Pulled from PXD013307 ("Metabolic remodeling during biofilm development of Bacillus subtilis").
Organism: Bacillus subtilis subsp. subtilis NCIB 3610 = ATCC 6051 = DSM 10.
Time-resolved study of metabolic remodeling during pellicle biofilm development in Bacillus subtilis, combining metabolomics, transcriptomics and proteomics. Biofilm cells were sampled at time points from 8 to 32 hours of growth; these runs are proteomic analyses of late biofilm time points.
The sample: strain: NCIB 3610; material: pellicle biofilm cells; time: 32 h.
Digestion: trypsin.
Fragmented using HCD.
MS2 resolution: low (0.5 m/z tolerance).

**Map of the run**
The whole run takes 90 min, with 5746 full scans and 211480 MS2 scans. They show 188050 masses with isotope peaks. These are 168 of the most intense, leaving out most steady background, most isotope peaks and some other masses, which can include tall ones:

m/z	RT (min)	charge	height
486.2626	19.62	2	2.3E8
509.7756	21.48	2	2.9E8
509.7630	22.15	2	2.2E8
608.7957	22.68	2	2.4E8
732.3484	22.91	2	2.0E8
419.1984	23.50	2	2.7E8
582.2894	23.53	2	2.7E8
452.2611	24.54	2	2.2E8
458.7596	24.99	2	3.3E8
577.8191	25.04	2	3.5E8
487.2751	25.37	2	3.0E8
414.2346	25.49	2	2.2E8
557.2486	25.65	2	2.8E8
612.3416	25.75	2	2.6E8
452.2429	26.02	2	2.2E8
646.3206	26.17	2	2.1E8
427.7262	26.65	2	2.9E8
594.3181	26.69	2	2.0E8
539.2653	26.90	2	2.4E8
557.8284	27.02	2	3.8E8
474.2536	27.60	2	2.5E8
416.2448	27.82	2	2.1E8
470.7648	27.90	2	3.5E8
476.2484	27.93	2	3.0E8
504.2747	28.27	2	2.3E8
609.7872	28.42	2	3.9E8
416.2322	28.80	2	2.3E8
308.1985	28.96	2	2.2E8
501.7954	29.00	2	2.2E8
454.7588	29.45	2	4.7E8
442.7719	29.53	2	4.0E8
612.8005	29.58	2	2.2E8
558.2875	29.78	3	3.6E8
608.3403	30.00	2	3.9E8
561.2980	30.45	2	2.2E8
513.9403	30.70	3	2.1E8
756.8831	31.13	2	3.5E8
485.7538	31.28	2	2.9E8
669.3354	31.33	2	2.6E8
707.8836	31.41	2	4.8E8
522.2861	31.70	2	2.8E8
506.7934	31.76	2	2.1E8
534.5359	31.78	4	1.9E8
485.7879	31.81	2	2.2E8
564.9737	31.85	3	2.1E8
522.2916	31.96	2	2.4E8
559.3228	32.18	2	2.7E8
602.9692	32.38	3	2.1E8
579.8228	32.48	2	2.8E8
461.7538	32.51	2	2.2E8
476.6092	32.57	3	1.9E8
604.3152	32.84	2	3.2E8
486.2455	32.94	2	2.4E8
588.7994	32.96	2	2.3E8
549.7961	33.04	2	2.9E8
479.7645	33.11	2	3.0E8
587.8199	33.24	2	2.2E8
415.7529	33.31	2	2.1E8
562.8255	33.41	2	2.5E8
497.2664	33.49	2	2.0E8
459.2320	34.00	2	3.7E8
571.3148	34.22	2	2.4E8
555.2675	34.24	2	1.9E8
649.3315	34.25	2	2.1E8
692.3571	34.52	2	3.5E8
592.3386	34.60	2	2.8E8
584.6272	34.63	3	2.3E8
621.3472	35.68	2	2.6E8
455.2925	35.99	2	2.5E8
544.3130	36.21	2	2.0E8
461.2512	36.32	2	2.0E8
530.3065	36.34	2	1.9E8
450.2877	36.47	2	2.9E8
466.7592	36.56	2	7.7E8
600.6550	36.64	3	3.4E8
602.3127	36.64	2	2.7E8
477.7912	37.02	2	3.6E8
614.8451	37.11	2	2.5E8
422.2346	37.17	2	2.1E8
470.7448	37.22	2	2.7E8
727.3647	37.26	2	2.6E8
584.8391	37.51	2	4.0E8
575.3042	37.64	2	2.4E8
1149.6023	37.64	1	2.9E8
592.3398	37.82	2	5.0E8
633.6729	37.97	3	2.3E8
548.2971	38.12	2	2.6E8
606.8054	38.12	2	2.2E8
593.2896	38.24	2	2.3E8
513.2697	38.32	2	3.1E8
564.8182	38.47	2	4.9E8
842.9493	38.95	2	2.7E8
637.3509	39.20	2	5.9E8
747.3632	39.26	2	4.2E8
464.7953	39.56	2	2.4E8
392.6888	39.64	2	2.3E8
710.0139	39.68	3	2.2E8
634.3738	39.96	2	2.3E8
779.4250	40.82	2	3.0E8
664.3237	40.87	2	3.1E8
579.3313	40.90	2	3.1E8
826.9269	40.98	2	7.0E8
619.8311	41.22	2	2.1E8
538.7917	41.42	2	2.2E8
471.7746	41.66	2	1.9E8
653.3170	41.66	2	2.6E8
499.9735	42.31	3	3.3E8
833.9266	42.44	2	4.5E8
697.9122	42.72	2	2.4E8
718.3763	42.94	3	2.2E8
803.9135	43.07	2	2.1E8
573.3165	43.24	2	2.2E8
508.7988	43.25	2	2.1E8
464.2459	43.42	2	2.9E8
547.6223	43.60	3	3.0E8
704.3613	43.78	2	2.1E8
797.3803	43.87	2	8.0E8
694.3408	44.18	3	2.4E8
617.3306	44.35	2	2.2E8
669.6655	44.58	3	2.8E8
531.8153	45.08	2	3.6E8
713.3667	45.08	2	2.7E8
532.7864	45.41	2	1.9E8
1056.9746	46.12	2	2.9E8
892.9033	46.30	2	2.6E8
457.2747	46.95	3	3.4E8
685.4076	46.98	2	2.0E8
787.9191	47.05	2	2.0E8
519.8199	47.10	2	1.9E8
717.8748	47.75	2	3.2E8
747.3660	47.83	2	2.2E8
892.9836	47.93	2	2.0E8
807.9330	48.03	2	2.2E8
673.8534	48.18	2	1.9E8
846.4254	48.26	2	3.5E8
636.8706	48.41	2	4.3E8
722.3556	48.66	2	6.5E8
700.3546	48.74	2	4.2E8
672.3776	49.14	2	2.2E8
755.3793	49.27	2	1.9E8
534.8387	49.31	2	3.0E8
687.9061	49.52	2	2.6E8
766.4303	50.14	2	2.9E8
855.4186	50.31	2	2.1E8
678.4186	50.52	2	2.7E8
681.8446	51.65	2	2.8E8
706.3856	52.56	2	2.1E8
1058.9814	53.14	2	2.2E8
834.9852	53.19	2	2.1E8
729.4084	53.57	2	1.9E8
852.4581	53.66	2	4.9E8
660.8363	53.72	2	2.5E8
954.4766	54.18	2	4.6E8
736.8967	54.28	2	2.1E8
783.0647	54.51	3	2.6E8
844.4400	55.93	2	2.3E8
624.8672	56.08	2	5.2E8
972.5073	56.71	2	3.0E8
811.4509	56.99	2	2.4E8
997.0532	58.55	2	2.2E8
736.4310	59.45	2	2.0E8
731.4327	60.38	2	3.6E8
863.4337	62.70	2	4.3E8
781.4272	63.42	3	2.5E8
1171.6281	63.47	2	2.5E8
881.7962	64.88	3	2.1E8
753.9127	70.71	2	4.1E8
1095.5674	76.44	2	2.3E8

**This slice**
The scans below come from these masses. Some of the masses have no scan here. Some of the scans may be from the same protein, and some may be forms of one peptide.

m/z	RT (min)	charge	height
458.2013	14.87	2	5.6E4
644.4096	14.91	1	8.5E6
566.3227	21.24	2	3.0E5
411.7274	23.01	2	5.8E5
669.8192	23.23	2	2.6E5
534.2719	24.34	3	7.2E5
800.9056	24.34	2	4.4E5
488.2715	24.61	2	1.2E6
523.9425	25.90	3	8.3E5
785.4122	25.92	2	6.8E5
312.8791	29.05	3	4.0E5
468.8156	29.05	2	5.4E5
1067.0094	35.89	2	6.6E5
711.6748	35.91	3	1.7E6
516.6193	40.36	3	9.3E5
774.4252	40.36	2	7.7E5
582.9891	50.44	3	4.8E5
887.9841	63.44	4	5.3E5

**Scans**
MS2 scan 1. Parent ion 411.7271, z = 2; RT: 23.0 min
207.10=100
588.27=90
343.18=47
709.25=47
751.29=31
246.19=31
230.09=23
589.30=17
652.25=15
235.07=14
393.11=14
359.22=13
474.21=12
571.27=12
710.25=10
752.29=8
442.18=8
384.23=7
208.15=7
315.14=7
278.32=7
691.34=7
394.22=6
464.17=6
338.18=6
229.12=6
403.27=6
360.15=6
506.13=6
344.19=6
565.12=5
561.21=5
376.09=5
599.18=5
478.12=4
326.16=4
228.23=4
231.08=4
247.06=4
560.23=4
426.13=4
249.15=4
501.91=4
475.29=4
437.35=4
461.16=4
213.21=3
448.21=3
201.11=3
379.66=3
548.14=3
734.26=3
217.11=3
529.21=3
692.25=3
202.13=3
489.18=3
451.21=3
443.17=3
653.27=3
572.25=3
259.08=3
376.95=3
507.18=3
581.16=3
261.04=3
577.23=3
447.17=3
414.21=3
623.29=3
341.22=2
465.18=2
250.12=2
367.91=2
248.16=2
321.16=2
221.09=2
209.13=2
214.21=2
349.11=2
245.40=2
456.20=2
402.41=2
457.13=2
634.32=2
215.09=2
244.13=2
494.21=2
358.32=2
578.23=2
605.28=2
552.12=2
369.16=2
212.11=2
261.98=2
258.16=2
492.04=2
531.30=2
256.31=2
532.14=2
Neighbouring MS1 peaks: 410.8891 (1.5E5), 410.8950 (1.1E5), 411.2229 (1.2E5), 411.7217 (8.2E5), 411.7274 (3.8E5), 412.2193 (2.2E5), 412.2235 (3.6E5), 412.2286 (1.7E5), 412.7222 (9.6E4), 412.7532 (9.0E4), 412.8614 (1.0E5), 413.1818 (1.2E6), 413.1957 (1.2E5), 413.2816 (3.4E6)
Interpretation: no confident match

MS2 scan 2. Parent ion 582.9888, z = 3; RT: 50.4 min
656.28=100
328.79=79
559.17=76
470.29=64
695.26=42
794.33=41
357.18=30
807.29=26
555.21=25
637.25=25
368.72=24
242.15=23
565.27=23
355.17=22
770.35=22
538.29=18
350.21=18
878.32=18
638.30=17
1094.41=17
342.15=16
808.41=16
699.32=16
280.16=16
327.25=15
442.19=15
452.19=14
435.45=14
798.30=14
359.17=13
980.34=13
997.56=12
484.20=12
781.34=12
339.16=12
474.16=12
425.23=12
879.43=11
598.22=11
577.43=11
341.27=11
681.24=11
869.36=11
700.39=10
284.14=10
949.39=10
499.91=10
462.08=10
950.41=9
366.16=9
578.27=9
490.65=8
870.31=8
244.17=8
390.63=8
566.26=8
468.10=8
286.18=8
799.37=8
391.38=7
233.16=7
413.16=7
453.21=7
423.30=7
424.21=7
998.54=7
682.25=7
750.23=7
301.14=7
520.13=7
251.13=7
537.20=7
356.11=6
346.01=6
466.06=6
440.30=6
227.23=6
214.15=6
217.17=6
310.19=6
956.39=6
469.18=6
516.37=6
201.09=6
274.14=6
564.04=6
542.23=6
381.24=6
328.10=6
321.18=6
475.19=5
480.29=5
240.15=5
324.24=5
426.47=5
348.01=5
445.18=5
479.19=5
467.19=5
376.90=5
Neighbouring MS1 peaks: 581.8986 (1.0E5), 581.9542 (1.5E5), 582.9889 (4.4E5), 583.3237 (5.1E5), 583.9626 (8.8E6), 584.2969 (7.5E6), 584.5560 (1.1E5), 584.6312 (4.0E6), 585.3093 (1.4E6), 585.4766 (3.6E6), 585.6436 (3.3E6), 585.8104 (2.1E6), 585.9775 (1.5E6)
Interpretation: RAQLETVAAGLYDALR
Est. probability: 99%
Could also be: none found
From: Threonylcarbamoyl-AMP synthase (ywlC, P39153)
Identified fragments: y3 = 359.17, y4 = 474.16, y5 = 637.25, y6 = 750.23, y7 = 807.29, y8 = 878.32, y9 = 949.39, b5 = 598.22, b6 = 699.32, b6^2 = 350.21, b7 = 798.30, b8 = 869.36, b8^2 = 435.45, b9^2 = 470.29, b10 = 997.56, b13^2 = 695.26, y3-NH3 = 342.15, b3-NH3 = 339.16, b4-NH3 = 452.19, b6-H2O = 681.24, b7-NH3 = 781.34, b7 iso1 = 799.37, y7 iso1 = 808.41, y8 iso1 = 879.43, b10 iso1 = 998.54

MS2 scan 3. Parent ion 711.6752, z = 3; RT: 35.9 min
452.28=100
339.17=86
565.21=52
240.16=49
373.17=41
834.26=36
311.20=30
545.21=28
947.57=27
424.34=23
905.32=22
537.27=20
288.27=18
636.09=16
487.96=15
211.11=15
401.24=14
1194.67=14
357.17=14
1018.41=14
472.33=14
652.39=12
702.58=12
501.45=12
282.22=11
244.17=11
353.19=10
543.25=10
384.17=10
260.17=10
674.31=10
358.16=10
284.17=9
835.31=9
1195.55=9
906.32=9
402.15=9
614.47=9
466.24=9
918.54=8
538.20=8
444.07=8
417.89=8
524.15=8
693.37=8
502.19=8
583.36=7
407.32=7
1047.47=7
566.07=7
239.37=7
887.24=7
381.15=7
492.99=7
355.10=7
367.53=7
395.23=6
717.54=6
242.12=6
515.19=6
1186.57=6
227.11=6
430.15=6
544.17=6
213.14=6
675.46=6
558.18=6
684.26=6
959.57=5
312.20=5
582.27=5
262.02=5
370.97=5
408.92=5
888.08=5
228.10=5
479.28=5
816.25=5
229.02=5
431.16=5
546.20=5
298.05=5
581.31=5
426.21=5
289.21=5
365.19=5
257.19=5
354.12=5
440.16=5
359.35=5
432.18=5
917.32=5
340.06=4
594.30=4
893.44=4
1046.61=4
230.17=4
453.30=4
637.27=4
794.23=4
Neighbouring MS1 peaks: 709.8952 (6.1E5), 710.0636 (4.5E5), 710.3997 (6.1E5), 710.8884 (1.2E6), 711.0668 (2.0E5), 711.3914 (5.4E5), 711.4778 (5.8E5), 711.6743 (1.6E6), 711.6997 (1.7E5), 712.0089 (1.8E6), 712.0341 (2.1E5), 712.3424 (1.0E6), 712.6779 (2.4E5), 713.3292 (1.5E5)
Interpretation: YTHYAPTAPLAIC[+57.0215]EGSPER
Est. probability: 99%
Could also be: none found
From: Threonylcarbamoyl-AMP synthase (ywlC, P39153)
Identified fragments: y3 = 401.24, y5 = 545.21, y6 = 674.31, y7 = 834.26, y9 = 1018.41, b4 = 565.21, b5 = 636.09, b8 = 905.32, b11 = 1186.57, y3-NH3 or b3-H2O = 384.17, b7^2 or y7^2 = 417.89, y5 iso1 = 546.20, b4 iso1 = 566.07, b5 iso1 = 637.27, y7 iso1 = 835.31, b8 iso1 = 906.32

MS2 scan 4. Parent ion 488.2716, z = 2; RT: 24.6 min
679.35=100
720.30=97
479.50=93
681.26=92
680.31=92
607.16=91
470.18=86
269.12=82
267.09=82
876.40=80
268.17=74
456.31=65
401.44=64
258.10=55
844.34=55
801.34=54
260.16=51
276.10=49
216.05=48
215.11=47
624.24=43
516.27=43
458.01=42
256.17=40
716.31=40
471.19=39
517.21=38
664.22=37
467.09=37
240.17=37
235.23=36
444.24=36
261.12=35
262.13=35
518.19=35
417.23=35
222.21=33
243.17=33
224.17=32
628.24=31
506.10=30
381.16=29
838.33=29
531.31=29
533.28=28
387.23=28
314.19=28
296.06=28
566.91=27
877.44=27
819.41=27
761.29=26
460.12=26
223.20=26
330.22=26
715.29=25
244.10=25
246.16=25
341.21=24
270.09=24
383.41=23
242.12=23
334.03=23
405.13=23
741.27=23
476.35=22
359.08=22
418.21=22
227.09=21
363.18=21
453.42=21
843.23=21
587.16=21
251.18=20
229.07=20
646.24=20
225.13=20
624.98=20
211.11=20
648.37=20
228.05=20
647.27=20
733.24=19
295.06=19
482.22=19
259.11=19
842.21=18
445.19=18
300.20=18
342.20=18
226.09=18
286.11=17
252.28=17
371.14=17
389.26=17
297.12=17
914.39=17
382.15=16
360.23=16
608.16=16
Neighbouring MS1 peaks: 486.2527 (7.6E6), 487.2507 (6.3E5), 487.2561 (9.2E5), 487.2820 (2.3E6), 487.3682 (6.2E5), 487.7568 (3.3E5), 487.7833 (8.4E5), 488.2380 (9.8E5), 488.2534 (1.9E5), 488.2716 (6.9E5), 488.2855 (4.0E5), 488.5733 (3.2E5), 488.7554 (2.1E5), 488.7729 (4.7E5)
Interpretation: VGVLTTEEK
Est. probability: 98%
Could also be: none found
From: Threonylcarbamoyl-AMP synthase (ywlC, P39153)
Identified fragments: y2 = 276.10, y3 = 405.13, y4 = 506.10, y5 = 607.16, y6 = 720.30, y7 = 819.41, y8 = 876.40, b3 = 256.17, b5 = 470.18, precursor-H2O^2 = 479.50, y5 iso1 = 608.16, y8 iso1 = 877.44

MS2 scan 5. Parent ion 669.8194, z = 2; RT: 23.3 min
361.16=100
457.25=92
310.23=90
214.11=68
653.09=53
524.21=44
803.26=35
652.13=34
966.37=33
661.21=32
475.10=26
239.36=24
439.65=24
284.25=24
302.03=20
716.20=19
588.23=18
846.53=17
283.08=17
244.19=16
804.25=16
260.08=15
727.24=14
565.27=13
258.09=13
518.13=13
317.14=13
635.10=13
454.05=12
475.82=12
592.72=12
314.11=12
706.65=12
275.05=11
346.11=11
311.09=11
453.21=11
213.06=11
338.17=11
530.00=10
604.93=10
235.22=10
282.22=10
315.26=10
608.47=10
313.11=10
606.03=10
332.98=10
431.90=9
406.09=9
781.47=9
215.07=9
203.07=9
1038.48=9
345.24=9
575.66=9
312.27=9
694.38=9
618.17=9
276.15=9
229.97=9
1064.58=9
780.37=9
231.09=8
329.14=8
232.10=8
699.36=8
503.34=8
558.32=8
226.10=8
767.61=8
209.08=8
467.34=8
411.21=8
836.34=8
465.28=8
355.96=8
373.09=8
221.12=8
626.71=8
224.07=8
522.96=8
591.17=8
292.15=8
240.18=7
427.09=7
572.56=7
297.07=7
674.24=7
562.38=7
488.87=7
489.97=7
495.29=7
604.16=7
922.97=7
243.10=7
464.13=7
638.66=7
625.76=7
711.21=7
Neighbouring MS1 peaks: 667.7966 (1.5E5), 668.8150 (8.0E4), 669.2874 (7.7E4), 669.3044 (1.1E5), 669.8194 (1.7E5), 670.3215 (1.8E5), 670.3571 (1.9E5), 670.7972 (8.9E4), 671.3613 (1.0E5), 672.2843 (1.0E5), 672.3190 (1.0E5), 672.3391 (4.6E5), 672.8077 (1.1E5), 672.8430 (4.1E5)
Interpretation: ATEAYSQLGQDR
Est. probability: 99%
Could also be: none found
From: Phage-like element PBSX protein XepA (xepA, P39797)
Identified fragments: y4 = 475.10, y5 = 588.23, y6 = 716.20, y7 = 803.26, y8 = 966.37, b3 = 302.03, b4 = 373.09, b5-H2O = 518.13, a8 = 836.34, y7 iso1 = 804.25

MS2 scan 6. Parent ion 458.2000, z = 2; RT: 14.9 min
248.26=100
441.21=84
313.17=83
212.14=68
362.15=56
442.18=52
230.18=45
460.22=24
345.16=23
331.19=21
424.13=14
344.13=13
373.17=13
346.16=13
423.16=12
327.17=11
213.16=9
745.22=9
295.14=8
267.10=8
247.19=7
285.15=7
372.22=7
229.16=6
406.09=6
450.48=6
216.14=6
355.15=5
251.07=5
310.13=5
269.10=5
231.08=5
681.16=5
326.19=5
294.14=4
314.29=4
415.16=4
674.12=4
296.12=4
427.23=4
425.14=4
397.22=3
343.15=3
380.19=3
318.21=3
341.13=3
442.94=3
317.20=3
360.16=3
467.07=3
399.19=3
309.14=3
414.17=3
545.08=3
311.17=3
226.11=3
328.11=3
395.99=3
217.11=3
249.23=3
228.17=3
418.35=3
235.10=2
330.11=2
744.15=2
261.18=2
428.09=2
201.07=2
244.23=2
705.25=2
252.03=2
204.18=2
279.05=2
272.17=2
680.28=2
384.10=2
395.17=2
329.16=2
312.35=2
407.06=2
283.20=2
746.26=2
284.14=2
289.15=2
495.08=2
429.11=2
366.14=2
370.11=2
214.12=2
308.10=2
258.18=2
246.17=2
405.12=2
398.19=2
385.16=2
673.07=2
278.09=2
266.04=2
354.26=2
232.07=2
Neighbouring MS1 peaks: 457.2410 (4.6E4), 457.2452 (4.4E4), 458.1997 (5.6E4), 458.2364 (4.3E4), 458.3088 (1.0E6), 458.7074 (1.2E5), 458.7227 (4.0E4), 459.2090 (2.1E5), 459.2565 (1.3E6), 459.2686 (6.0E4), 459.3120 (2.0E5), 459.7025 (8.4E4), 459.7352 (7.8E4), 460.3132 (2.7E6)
Interpretation: none found

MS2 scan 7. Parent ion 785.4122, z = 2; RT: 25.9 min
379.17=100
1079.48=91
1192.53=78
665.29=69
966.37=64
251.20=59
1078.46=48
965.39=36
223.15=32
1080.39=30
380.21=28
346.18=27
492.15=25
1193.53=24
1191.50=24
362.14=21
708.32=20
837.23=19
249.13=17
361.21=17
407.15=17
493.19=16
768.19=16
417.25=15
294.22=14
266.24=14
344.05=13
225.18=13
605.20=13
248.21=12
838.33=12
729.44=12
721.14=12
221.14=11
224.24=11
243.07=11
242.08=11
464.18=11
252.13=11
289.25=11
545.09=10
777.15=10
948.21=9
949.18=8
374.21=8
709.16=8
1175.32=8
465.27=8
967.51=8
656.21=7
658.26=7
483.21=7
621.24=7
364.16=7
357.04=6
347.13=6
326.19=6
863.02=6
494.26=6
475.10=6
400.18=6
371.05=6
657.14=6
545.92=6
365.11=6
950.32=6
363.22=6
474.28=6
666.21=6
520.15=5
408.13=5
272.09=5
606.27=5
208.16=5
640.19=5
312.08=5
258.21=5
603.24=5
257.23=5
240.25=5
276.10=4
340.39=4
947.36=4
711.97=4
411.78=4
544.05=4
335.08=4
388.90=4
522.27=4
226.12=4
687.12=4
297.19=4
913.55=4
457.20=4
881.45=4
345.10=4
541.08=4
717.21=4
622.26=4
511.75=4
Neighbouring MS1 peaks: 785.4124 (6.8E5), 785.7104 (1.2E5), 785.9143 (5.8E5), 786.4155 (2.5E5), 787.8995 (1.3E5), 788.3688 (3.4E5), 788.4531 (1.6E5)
Interpretation: IQHLIQEYQQGGR
Est. probability: 99%
Could also be: none found
From: Threonylcarbamoyl-AMP synthase (ywlC, P39153)
Identified fragments: y3 = 289.25, y4 = 417.25, y5 = 545.09, y6 = 708.32, y7 = 837.23, y8 = 965.39, y8^2 = 483.21, y9 = 1078.46, y10 = 1191.50, y11^2 = 665.29, b2 = 242.08, b3 = 379.17, b4 = 492.15, b5 = 605.20, y3-NH3 = 272.09, y4-NH3 = 400.18, y8-H2O = 947.36, b2-NH3 = 225.18, b3-H2O = 361.21, b3-NH3 = 362.14, b4-H2O = 474.28, a4 = 464.18, b3-NH3 iso1 = 363.22, b3 iso1 = 380.21, b5 iso1 = 606.27, y6 iso1 = 709.16, y7 iso1 = 838.33

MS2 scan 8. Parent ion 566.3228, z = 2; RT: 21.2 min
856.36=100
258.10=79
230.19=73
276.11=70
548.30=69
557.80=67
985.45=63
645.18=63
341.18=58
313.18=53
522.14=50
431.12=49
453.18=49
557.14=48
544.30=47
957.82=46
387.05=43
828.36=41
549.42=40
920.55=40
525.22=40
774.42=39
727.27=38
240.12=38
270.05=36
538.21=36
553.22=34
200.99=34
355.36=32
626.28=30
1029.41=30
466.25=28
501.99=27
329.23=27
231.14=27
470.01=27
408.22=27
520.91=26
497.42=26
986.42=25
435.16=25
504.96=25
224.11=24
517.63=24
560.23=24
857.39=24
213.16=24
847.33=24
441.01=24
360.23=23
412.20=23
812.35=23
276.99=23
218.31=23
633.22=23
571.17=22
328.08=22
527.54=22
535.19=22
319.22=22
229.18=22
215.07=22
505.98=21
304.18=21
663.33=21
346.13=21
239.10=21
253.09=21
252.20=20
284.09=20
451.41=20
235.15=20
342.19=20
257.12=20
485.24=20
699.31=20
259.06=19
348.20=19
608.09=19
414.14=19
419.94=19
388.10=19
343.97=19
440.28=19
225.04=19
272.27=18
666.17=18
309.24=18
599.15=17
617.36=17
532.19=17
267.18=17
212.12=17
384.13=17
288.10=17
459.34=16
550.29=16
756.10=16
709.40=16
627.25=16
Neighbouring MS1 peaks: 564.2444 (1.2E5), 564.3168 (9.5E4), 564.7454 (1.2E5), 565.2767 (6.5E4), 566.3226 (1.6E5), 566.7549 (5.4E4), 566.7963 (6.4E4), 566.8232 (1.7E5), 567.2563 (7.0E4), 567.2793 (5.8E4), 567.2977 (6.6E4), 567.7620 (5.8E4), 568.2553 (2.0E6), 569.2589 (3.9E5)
Compared with scan 4, the neutral mass is about 156.10 Da heavier. Shared peaks include scan 4's y2. Moved by the same mass: scan 4's b3 to 412.20 (b4 here), b5 to 626.28 (b6 here).
Interpretation: RVGVLTTEEK
Est. probability: 98%
Could also be: none found
From: Threonylcarbamoyl-AMP synthase (ywlC, P39153)
Identified fragments: y2 = 276.11, y5^2 = 304.18, b3 = 313.18, b4 = 412.20, b5 = 525.22, b6 = 626.28, b7 = 727.27, b8 = 856.36, b9 = 985.45, b2-NH3 = 239.10, a4 = 384.13, precursor-H2O^2 = 557.14, b6 iso1 = 627.25, b8 iso1 = 857.39, b9 iso1 = 986.42

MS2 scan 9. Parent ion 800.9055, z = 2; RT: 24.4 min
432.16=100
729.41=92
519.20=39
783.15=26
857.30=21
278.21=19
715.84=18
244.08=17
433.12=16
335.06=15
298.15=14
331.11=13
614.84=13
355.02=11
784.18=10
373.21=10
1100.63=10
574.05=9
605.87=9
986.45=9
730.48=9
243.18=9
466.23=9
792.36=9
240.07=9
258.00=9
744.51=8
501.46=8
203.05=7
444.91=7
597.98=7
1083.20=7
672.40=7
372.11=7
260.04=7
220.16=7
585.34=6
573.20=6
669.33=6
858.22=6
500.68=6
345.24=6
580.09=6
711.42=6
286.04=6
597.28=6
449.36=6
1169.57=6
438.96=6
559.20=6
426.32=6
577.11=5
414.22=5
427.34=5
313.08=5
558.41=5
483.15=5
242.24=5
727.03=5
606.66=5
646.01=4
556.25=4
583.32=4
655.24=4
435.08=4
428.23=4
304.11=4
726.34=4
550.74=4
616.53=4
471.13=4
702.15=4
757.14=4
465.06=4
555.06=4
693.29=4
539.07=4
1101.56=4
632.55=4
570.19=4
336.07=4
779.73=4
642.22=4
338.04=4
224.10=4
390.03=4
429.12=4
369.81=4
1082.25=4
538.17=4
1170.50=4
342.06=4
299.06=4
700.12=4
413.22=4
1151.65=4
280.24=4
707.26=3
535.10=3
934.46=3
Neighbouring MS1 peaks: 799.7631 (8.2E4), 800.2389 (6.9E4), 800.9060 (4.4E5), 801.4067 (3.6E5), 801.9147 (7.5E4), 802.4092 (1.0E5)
Interpretation: GLSDQNEKPISPGMK
Est. probability: 99%
Could also be: none found
From: Threonylcarbamoyl-AMP synthase (ywlC, P39153)
Identified fragments: y2 = 278.21, y3 = 335.06, y4 = 432.16, y5 = 519.20, y7 = 729.41, y8 = 857.30, y9 = 986.45, y10 = 1100.63, y11^2 = 614.84, y13^2 = 715.84, b3 = 258.00, b4 = 373.21, b7 = 744.51, b11 = 1169.57, y2-H2O = 260.04, y7-H2O = 711.42, y11-H2O^2 = 605.87, b3-H2O = 240.07, b4-H2O = 355.02, b5-H2O = 483.15, b6-H2O = 597.28, b7-H2O = 726.34, y4 iso1 = 433.12, y7 iso1 = 730.48, y8 iso1 = 858.22, y10 iso1 = 1101.56, b11 iso1 = 1170.50

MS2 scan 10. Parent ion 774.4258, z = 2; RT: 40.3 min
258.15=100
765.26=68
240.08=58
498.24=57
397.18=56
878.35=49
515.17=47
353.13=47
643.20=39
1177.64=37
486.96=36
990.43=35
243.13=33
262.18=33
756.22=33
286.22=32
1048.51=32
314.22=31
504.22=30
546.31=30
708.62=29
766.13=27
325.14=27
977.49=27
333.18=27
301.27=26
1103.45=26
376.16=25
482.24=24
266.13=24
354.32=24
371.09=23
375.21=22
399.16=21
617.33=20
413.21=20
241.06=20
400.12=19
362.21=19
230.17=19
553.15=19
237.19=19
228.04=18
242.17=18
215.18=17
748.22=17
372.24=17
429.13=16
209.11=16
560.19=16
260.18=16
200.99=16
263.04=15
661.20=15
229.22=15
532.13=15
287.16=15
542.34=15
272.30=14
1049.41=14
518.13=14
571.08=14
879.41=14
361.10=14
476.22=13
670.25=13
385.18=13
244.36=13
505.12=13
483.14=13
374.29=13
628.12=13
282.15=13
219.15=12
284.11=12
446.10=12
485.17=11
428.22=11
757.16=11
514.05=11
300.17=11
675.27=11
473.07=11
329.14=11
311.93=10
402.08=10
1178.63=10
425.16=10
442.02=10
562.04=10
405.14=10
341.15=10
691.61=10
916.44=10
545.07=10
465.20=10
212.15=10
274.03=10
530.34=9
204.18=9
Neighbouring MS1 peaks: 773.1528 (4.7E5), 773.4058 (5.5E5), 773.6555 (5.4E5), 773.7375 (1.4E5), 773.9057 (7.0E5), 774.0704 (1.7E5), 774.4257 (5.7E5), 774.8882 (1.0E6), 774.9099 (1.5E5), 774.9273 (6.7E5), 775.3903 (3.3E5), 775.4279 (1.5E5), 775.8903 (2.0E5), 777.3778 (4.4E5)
Interpretation: EQIEAVIGPIHVDK
Est. probability: 99%
Could also be: none found
From: Threonylcarbamoyl-AMP synthase (ywlC, P39153)
Identified fragments: y2 = 262.18, y3 = 361.10, y4 = 498.24, y8 = 878.35, y9 = 977.49, y10 = 1048.51, y11 = 1177.64, b2 = 258.15, b3 = 371.09, b5 = 571.08, b6 = 670.25, b2-H2O = 240.08, b3-H2O = 353.13, b4-H2O = 482.24, b5-H2O = 553.15, a2 = 230.17, y8 iso1 = 879.41, y10 iso1 = 1049.41, y11 iso1 = 1178.63

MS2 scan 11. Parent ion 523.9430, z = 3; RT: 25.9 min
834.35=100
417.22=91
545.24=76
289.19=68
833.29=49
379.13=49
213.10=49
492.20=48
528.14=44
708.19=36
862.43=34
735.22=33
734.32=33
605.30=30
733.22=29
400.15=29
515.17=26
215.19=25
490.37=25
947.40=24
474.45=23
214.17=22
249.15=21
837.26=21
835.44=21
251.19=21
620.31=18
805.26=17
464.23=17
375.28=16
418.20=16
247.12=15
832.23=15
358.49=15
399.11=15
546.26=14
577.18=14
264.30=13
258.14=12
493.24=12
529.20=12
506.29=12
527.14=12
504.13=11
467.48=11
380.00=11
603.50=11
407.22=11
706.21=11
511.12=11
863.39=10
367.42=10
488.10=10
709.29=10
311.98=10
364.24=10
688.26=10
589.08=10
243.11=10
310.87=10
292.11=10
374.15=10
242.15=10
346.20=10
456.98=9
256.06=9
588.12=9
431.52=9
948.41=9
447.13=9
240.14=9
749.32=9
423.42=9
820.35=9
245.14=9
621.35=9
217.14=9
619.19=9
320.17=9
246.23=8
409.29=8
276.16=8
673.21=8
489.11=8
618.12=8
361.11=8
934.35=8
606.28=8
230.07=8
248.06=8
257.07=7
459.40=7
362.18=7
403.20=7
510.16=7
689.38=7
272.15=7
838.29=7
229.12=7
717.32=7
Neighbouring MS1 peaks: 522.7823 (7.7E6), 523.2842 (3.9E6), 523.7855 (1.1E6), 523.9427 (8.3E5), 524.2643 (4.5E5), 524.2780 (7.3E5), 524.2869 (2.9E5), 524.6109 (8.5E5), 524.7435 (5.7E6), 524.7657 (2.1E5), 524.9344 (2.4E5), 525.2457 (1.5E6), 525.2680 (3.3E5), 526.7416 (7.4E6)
Same neutral mass as scan 7, at another charge and at about the same time. The peaks in common include scan 7's b3, b4, b5, y3, y4, y5, y6 and y7.
Interpretation: IQHLIQEYQQGGR
Est. probability: 99%
Could also be: none found
From: Threonylcarbamoyl-AMP synthase (ywlC, P39153)
Identified fragments: y3 = 289.19, y4 = 417.22, y5 = 545.24, y6 = 708.19, y7 = 837.26, b2 = 242.15, b3 = 379.13, b4 = 492.20, b5 = 605.30, b6^2 = 367.42, b7 = 862.43, b9^2 = 577.18, y3-NH3 = 272.15, y4-H2O = 399.11, y4-NH3 = 400.15, y5-NH3 = 528.14, b3-H2O = 361.11, b3 iso1 = 380.00, y4 iso1 = 418.20, b4 iso1 = 493.24, y5-NH3 iso1 = 529.20, y5 iso1 = 546.26, b5 iso1 = 606.28, y6 iso1 = 709.29, y7 iso1 = 838.29, b7 iso1 = 863.39

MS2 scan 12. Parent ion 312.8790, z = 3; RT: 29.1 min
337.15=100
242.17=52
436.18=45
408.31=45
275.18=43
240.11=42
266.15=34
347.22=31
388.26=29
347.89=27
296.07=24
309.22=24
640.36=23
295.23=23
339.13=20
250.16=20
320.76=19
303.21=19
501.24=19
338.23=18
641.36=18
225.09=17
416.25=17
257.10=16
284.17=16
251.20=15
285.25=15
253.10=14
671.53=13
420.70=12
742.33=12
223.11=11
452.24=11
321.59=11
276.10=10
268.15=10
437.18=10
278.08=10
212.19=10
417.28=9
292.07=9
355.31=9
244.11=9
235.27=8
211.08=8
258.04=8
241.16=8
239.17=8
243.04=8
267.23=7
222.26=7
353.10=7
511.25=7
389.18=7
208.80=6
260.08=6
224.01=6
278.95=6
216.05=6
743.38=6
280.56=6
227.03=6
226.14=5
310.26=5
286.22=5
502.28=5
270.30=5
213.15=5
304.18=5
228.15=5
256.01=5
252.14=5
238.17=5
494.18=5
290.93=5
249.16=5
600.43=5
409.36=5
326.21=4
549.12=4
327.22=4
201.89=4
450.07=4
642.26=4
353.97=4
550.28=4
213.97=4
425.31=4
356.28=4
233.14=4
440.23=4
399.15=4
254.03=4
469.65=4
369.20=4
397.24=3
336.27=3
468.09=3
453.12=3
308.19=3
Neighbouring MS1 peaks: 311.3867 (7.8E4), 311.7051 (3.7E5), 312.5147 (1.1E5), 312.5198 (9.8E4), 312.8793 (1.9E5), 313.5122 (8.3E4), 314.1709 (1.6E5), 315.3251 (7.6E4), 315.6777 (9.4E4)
Interpretation: PPAAVLLKK
Est. probability: 99%
Could also be: none found
From: Large ribosomal subunit protein uL11 (rplK, Q06796)
Identified fragments: y2 = 275.18, y3 = 388.26, y5 = 600.43, y6 = 671.53, b3 = 266.15, b4 = 337.15, b5 = 436.18, a3 = 238.17, y3 iso1 = 389.18, b5 iso1 = 437.18

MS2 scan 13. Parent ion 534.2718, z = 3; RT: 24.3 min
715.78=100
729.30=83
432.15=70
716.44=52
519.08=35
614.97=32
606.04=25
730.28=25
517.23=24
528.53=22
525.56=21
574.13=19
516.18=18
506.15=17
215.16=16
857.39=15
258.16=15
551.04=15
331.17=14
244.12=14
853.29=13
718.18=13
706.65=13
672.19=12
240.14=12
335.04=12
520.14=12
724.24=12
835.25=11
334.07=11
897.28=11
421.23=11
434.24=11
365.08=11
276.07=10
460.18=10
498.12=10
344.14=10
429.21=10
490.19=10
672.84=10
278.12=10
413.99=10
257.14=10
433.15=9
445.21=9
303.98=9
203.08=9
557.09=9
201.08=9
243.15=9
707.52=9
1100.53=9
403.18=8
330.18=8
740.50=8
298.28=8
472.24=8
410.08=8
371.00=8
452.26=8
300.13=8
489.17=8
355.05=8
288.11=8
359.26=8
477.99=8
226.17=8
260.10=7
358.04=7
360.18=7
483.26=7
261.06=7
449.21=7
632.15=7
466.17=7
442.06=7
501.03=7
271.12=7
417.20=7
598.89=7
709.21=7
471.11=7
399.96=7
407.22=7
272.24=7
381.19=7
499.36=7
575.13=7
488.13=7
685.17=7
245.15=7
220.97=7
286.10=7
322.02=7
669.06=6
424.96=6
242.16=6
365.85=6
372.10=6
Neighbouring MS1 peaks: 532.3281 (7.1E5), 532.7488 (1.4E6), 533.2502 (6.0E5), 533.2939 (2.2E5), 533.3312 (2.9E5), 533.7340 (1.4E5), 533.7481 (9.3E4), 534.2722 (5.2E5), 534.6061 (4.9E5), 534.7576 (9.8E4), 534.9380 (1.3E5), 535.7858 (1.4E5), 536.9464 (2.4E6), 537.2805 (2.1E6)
The same neutral mass as scan 9, at another charge and at about the same time. Recurring here: that scan's y3, y4, y5, y7, y8, y10, y11^2 and y13^2.
Interpretation: GLSDQNEKPISPGMK
Est. probability: 99%
Could also be: none found
From: Threonylcarbamoyl-AMP synthase (ywlC, P39153)
Identified fragments: y2 = 278.12, y3 = 335.04, y4 = 432.15, y5 = 519.08, y6 = 632.15, y7 = 729.30, y7^2 = 365.08, y8 = 857.39, y8^2 = 429.21, y10 = 1100.53, y10^2 = 551.04, y11^2 = 614.97, y12^2 = 672.19, y13^2 = 715.78, b3 = 258.16, b3-H2O = 240.14, b4-H2O = 355.05, y4 iso1 = 433.15, y5 iso1 = 520.14, y7 iso1 = 730.28

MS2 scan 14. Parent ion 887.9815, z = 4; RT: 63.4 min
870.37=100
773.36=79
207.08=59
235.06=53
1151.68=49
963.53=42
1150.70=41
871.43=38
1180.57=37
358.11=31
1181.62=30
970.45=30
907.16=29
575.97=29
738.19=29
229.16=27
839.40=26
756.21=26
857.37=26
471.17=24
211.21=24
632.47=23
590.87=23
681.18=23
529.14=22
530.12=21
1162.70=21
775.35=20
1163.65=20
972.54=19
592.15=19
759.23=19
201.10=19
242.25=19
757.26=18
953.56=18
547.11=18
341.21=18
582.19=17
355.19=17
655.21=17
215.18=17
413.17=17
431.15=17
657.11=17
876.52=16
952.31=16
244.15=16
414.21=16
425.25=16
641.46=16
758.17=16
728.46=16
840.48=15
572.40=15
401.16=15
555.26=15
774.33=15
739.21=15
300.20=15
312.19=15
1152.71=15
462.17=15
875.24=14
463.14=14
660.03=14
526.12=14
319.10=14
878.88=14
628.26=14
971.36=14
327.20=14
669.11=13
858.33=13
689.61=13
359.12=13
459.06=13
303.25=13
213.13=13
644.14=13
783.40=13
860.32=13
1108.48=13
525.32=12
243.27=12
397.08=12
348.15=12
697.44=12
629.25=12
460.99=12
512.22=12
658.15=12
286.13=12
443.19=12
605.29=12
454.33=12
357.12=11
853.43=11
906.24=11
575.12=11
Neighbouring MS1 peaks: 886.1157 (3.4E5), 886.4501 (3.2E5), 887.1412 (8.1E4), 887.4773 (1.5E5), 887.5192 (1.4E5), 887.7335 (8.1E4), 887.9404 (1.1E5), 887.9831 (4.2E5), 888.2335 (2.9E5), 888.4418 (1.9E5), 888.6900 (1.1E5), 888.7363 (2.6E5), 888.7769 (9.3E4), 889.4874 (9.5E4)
Interpretation: IAGIVDGGPTGIGVESTVLSC[+57.0215]ADDIPVLLRPGGITK at M+1
Est. probability: 55%
Could also be: none found
From: Threonylcarbamoyl-AMP synthase (ywlC, P39153), if the peptide is right
Identified fragments: y6 = 572.40, y7 = 728.46, y11 = 1150.70, b3 = 242.25, b4 = 355.19, b5 = 454.33, b13 = 1108.48

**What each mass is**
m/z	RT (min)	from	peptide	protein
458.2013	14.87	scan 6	unassigned	-
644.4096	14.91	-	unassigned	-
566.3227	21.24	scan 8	RVGVLTTEEK	ywlC
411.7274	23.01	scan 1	unassigned	-
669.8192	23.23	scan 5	ATEAYSQLGQDR	xepA
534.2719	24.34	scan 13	GLSDQNEKPISPGMK	ywlC
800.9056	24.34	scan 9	GLSDQNEKPISPGMK	ywlC
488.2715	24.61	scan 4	VGVLTTEEK	ywlC
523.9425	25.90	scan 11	IQHLIQEYQQGGR	ywlC
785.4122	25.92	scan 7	IQHLIQEYQQGGR	ywlC
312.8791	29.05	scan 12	PPAAVLLKK	rplK
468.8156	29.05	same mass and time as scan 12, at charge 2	PPAAVLLKK	rplK
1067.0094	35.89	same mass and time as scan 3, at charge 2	YTHYAPTAPLAIC[+57.0215]EGSPER	ywlC
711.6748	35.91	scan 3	YTHYAPTAPLAIC[+57.0215]EGSPER	ywlC
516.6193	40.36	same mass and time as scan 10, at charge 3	EQIEAVIGPIHVDK	ywlC
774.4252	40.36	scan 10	EQIEAVIGPIHVDK	ywlC
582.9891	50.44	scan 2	RAQLETVAAGLYDALR	ywlC
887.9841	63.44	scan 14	IAGIVDGGPTGIGVESTVLSC[+57.0215]ADDIPVLLRPGGITK at M+1 (uncertain)	ywlC, if the peptide is right

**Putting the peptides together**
- Scans 2, 3, 4, 7, 8, 9, 10, 11 and 13: 7 peptides of Threonylcarbamoyl-AMP synthase (ywlC, P39153). These scans cover residues 208-278 and 293-308 of its 346 residues. Scan 14 may belong here too.